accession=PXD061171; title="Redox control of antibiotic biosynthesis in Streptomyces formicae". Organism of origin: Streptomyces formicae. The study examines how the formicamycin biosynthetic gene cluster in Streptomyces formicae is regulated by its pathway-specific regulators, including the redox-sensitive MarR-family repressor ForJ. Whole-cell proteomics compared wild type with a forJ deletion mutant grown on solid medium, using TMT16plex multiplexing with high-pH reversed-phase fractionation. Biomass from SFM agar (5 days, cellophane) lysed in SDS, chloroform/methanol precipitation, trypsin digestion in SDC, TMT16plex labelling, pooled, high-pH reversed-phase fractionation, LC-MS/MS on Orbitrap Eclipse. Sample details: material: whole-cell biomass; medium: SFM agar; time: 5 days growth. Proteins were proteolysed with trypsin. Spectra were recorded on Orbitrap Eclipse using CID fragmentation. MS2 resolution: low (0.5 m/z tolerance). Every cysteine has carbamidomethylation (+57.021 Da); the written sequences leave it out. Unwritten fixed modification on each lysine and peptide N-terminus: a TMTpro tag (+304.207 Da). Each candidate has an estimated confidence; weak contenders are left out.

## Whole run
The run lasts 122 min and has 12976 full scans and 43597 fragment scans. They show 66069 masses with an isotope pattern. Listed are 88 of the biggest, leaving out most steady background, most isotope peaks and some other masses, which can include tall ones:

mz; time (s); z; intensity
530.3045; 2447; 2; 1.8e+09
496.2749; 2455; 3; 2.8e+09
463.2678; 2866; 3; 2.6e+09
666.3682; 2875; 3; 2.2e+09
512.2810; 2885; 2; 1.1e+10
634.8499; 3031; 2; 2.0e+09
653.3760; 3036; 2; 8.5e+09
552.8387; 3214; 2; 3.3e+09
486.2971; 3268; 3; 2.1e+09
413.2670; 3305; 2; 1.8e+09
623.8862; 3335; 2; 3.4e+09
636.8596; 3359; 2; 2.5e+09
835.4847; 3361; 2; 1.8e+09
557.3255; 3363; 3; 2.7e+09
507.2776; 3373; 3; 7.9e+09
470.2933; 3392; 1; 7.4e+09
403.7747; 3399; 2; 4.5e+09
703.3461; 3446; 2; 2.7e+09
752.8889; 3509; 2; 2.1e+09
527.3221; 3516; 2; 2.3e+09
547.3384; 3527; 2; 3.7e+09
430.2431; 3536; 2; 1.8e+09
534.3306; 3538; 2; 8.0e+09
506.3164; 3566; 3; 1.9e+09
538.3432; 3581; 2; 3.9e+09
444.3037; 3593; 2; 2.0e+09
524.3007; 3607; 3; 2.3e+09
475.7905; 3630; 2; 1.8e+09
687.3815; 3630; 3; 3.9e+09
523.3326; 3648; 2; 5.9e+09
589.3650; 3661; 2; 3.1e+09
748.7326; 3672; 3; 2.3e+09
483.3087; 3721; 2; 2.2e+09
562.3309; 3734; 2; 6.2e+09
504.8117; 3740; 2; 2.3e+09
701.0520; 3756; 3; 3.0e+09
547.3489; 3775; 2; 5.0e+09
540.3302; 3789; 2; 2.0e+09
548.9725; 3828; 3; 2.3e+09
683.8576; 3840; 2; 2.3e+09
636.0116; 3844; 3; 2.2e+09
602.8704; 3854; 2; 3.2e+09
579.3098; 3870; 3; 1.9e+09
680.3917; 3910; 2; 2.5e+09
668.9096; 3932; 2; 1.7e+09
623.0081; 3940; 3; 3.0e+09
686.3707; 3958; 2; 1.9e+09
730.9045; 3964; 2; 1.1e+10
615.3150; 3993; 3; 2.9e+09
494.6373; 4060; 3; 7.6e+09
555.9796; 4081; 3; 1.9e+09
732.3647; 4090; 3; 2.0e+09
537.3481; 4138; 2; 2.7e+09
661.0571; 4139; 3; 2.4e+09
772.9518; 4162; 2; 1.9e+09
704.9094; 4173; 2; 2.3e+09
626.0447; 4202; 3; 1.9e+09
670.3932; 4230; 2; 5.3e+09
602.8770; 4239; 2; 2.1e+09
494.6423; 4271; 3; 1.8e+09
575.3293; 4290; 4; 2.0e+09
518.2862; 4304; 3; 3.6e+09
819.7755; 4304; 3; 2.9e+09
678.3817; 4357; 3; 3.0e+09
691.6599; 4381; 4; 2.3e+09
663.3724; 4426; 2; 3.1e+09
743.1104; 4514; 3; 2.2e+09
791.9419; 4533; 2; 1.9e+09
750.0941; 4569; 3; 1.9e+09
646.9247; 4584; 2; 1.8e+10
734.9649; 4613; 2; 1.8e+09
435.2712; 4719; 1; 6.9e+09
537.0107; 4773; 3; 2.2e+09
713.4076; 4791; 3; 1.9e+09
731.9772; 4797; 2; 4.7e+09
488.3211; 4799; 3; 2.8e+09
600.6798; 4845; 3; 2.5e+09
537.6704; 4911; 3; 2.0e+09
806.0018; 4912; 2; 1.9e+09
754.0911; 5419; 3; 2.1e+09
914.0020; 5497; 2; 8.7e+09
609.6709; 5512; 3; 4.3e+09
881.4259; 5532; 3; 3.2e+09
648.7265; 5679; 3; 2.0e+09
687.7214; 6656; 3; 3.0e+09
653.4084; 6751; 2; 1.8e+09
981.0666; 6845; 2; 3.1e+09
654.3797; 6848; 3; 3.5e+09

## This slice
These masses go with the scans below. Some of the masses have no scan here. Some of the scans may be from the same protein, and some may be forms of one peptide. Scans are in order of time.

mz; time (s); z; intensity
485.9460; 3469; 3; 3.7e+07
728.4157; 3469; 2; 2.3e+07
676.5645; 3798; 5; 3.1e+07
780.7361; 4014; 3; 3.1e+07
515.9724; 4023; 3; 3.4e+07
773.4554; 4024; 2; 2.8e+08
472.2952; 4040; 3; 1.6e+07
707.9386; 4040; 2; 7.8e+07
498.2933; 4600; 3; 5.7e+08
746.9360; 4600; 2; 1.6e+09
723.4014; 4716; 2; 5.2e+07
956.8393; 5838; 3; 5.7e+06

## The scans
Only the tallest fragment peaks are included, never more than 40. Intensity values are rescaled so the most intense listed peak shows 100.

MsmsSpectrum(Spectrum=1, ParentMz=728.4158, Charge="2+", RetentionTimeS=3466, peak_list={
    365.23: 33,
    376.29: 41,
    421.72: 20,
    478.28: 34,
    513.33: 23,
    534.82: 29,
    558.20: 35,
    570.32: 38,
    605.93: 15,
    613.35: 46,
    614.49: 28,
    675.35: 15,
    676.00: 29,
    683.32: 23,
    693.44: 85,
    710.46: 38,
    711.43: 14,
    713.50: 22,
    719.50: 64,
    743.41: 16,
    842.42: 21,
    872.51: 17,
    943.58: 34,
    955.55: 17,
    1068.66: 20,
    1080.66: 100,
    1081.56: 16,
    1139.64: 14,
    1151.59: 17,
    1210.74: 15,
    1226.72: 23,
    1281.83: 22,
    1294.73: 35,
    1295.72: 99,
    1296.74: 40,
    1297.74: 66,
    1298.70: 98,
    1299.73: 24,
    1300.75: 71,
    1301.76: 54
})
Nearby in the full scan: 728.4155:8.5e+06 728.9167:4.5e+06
Interpretation: AHAEELLAAAR [very strong]
Ion assignments: 376.29 b1, 478.28 b6++, 513.33 b2, 534.82 b7++, 605.93 b9++, 614.49 y6, 713.50 b4, 719.50 precursor-H2O++, 743.41 y7, 842.42 b5, 872.51 y8, 943.58 y9, 955.55 b6, 1068.66 b7, 1080.66 y10, 1081.56 y10 isotope, 1139.64 b8, 1210.74 b9, 1281.83 b10

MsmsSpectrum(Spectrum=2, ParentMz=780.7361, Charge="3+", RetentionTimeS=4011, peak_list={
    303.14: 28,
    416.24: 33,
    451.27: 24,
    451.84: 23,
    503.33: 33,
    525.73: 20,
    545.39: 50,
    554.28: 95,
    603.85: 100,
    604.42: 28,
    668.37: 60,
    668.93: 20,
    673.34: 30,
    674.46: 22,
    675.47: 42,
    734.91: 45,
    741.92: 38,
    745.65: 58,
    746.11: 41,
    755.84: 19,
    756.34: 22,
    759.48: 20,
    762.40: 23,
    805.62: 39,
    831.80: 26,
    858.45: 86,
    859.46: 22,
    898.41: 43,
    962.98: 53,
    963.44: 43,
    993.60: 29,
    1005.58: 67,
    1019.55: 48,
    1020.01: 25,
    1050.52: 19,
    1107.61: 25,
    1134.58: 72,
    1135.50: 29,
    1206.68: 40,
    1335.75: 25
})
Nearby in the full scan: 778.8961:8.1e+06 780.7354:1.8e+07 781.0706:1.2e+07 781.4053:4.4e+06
Interpretation: VVTASCAGGVEFGQQEIQR [very strong]
Ion assignments: 303.14 y2, 416.24 y3, 503.33 b2, 525.73 b8++, 545.39 y4, 554.28 b9++, 603.85 b10++, 604.42 b3, 668.37 b11++, 673.34 y5, 675.47 b4, 741.92 b12++, 762.40 b5, 858.45 y7, 859.46 y7 isotope, 898.41 b15++, 962.98 b16++, 993.60 b7, 1005.58 y8, 1019.55 b17++, 1050.52 b8, 1107.61 b9, 1134.58 y9, 1135.50 y9 isotope, 1206.68 b10, 1335.75 b11

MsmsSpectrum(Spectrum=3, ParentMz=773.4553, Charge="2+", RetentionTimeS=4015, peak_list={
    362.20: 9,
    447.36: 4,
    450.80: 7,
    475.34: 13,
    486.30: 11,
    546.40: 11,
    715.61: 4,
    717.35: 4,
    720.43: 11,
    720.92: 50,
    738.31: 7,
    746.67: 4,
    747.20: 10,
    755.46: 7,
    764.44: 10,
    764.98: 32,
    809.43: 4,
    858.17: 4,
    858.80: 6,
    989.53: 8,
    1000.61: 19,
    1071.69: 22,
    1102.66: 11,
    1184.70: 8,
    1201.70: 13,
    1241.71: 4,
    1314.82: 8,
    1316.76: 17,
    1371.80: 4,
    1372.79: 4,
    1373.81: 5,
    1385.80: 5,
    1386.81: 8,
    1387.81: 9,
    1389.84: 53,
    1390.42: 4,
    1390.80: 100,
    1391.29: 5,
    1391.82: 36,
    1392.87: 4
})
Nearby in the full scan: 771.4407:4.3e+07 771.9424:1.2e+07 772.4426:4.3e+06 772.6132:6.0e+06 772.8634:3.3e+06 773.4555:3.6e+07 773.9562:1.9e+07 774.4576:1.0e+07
Interpretation: GLAGNNSALVLGR [very strong]
Ion assignments: 362.20 b1, 447.36 a2, 475.34 b2, 546.40 b3, 715.61 y7, 717.35 b5, 764.44 precursor-H2O++, 989.53 b8, 1000.61 y10, 1071.69 y11, 1102.66 b9, 1201.70 b10, 1314.82 b11, 1371.80 b12, 1372.79 b12 isotope

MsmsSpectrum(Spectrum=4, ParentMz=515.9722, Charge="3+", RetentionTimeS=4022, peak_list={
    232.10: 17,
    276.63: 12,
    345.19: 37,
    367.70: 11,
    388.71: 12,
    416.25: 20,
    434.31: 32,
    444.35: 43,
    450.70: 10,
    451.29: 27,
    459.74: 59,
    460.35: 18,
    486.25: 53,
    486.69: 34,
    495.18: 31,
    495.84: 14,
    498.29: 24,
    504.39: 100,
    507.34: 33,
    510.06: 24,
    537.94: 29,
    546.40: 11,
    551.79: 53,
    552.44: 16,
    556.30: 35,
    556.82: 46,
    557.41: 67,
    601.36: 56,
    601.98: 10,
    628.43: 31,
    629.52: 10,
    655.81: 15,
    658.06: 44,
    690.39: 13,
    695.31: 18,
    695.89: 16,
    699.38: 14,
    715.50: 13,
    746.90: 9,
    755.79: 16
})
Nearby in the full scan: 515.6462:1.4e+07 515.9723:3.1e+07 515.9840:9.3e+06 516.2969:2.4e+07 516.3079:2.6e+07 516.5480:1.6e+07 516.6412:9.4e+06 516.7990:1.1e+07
Interpretation: GLAGNNSALVLGR [very strong]
Ion assignments: 232.10 y2, 345.19 y3, 416.25 b6++, 444.35 y4, 459.74 b7++, 486.25 b8-H2O++, 495.18 b8++, 510.06 precursor-H2O+++, 546.40 b3, 551.79 b9++, 557.41 y5, 601.36 b10++, 628.43 y6, 629.52 y6 isotope, 658.06 b11++, 699.38 b5-H2O, 715.50 y7

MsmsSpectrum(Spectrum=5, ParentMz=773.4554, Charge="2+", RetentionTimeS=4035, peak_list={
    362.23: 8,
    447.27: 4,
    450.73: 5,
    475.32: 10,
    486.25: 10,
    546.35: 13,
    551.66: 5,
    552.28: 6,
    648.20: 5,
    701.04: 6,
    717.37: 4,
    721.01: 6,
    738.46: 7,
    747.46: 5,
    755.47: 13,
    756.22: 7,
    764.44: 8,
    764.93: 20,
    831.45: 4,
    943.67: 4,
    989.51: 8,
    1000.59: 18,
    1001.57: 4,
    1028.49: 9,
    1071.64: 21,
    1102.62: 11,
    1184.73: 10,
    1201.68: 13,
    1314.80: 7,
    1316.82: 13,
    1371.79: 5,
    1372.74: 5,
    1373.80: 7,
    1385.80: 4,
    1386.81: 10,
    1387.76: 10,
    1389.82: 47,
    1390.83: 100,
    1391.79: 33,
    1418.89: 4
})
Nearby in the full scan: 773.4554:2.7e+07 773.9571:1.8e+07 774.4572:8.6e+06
The same precursor as scan 3 and at about the same time. Shared peaks include that scan's b5, b8, b9, b10, b11, b12, y10 and y11.
Interpretation: GLAGNNSALVLGR [very strong]
Ion assignments: 362.23 b1, 447.27 a2, 475.32 b2, 546.35 b3, 717.37 b5, 764.44 precursor-H2O++, 831.45 b6, 943.67 y9, 989.51 b8, 1000.59 y10, 1001.57 y10 isotope, 1071.64 y11, 1102.62 b9, 1184.73 y12, 1201.68 b10, 1314.80 b11, 1371.79 b12

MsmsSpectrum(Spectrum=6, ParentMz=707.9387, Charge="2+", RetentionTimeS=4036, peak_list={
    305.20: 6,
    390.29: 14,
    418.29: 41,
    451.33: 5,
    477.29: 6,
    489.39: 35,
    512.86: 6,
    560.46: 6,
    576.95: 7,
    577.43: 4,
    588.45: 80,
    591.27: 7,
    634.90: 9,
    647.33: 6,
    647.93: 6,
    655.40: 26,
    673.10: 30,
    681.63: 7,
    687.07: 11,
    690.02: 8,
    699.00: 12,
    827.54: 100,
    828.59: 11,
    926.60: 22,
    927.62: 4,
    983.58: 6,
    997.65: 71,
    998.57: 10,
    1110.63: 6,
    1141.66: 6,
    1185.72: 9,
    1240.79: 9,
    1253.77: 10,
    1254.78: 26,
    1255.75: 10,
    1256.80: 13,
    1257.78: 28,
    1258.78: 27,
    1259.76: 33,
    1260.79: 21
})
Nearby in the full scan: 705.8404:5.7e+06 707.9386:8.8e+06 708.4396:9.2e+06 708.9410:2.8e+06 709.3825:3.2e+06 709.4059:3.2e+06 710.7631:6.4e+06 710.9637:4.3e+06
Interpretation: IAVPAGASAVVR [strong]
Ion assignments: 390.29 a1, 418.29 b1, 489.39 b2, 560.46 a3, 588.45 b3, 699.00 precursor-H2O++, 827.54 y9, 828.59 y9 isotope, 926.60 y10, 927.62 y10 isotope, 997.65 y11, 998.57 y11 isotope, 1141.66 b10, 1240.79 b11

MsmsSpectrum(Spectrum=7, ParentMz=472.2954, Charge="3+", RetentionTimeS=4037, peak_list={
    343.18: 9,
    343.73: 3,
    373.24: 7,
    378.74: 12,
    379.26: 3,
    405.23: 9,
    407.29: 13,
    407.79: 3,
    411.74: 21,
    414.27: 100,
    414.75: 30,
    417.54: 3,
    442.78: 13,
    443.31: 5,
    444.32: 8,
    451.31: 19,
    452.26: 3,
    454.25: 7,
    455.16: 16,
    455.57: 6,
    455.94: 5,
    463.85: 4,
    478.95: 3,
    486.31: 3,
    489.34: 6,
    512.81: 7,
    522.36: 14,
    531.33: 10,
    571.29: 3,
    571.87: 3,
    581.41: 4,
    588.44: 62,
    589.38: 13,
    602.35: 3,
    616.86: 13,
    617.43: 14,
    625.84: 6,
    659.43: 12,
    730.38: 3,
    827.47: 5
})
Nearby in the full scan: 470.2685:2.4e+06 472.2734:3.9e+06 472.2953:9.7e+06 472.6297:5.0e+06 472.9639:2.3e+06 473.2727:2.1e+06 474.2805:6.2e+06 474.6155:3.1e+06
The same neutral mass as scan 6, in a different charge state and at about the same time. The peaks in common include scan 6's b2, b3 and y9.
Interpretation: IAVPAGASAVVR [very strong]
Ion assignments: 373.24 y3, 378.74 b5++, 405.23 y9-H2O++, 407.29 b6++, 414.27 y9++, 442.78 b7++, 444.32 y4, 463.85 y10++, 486.31 b8++, 489.34 b2, 512.81 b9-H2O++, 531.33 y5, 588.44 b3, 589.38 b3 isotope, 602.35 y6, 659.43 y7, 730.38 y8, 827.47 y9

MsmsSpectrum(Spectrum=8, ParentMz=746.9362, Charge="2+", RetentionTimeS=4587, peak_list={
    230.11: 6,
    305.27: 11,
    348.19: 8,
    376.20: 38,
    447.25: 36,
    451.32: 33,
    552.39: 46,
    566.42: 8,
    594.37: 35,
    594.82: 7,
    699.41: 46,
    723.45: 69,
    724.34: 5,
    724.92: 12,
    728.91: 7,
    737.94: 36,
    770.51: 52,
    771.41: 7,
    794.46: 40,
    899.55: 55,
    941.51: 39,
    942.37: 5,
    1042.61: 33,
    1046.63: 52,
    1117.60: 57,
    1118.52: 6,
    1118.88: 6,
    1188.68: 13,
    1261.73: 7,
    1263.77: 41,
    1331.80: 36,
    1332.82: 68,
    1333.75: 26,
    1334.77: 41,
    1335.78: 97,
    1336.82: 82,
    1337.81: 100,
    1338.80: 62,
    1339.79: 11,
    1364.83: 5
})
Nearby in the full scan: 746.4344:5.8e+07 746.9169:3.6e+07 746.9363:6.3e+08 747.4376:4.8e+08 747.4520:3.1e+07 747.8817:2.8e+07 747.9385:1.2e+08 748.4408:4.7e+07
Interpretation: AAFEAFTK [very strong]
Ion assignments: 348.19 a1, 376.20 b1, 447.25 b2, 451.32 y1, 552.39 y2, 566.42 a3, 594.37 b3, 699.41 y3, 723.45 b4, 724.34 b4 isotope, 737.94 precursor-H2O++, 770.51 y4, 771.41 y4 isotope, 794.46 b5, 899.55 y5, 941.51 b6, 942.37 b6 isotope, 1042.61 b7, 1046.63 y6, 1117.60 y7, 1118.52 y7 isotope

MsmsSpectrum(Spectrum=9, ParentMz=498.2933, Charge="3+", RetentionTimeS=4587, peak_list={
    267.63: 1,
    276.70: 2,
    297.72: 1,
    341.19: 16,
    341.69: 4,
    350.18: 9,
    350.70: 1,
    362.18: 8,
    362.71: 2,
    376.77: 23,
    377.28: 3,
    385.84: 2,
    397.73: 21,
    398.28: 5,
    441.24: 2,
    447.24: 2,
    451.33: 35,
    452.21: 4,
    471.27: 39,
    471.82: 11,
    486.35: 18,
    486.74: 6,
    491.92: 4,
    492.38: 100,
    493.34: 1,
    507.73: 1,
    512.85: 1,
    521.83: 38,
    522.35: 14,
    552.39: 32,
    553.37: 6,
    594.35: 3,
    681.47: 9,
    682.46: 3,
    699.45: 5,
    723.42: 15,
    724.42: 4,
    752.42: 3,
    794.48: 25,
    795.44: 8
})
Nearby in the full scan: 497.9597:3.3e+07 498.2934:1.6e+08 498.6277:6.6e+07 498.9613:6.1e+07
Same neutral mass as scan 8, at another charge and at about the same time. Shared peaks include scan 8's b2, b3, b4, b5, y1, y2 and y3.
Interpretation: AAFEAFTK [very strong]
Ion assignments: 350.18 y3++, 362.18 b4++, 376.77 y4-H2O++, 397.73 b5++, 447.24 b2, 451.33 y1, 452.21 y1 isotope, 471.27 b6++, 492.38 precursor-H2O+++, 521.83 b7++, 552.39 y2, 553.37 y2 isotope, 594.35 b3, 681.47 y3-H2O, 699.45 y3, 723.42 b4, 724.42 b4 isotope, 794.48 b5, 795.44 b5 isotope

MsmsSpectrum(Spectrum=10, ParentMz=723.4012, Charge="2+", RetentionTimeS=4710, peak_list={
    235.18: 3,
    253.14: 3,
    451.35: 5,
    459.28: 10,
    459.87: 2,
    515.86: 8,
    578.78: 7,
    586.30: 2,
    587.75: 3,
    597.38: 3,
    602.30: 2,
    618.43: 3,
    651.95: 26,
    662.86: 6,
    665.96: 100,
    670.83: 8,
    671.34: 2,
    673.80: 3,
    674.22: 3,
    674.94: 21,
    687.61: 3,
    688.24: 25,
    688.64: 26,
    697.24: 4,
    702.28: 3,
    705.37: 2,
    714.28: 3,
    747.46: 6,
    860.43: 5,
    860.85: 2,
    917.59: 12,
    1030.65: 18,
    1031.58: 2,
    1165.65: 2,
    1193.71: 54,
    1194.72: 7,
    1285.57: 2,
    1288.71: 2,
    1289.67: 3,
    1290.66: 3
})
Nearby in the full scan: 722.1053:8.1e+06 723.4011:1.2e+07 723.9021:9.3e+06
Interpretation: AIEEIGLYHP [very strong]
Ion assignments: 235.18 y2-H2O, 253.14 y2, 586.30 y5, 618.43 b3, 665.96 b9++, 747.46 b4, 860.43 b5, 917.59 b6, 1030.65 b7, 1031.58 b7 isotope, 1165.65 a8, 1193.71 b8, 1194.72 b8 isotope

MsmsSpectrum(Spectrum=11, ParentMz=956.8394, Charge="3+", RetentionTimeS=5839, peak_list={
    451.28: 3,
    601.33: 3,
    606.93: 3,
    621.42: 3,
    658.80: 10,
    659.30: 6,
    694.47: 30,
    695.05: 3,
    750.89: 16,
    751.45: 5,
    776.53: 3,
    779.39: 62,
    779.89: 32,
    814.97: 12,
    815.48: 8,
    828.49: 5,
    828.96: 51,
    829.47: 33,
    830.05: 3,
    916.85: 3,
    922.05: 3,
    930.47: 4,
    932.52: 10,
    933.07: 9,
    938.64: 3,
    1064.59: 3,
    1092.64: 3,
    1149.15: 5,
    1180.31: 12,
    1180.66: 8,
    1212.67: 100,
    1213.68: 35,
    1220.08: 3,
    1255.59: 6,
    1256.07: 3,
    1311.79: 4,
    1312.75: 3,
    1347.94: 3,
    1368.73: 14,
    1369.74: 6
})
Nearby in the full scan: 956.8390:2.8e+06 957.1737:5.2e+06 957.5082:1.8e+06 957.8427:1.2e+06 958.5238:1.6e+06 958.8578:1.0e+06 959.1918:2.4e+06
Interpretation: HEVDVVFADALGVPEADAAEVAALR [very strong]
Ion assignments: 601.33 b8++, 606.93 y12++, 658.80 b9++, 694.47 b10++, 750.89 b11++, 779.39 b12++, 828.96 b13++, 933.07 b15-H2O++, 1212.67 y12, 1213.68 y12 isotope, 1220.08 b21++, 1255.59 b22++, 1311.79 y13, 1312.75 y13 isotope, 1347.94 b24++, 1368.73 y14

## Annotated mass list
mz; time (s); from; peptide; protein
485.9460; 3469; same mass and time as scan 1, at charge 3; AHAEELLAAAR; DNA repair protein RecN (A0A291Q588)
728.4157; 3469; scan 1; AHAEELLAAAR; DNA repair protein RecN (A0A291Q588)
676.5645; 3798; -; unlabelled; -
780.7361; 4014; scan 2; VVTASCAGGVEFGQQEIQR; Polyketide chain length factor (A0A291QJK1)
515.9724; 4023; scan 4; GLAGNNSALVLGR; Polyketide chain length factor (A0A291QJK1)
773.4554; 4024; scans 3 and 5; GLAGNNSALVLGR; Polyketide chain length factor (A0A291QJK1)
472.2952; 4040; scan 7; IAVPAGASAVVR; DNA repair protein RecN (A0A291Q588)
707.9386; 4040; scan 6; IAVPAGASAVVR; DNA repair protein RecN (A0A291Q588)
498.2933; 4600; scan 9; AAFEAFTK; rpsP
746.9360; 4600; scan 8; AAFEAFTK; rpsP
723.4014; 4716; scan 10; AIEEIGLYHP; rpsP
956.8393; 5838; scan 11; HEVDVVFADALGVPEADAAEVAALR; Polyketide chain length factor (A0A291QJK1)

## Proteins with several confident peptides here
- Scans 1, 6 and 7: 2 peptides of DNA repair protein RecN (KY5_1680c, A0A291Q588). These scans cover residues 72-83 and 570-580 of its 583 residues.
- Scans 2, 3, 4, 5 and 11: 3 peptides of Polyketide chain length factor (KY5_6668c, A0A291QJK1). These scans cover residues 102-120, 291-315 and 395-407 of its 415 residues.
- Scans 8, 9 and 10: 2 peptides of Small ribosomal subunit protein bS16 (rpsP, A0A291QH74). These scans cover residues 33-42 and 102-109 of its 149 residues.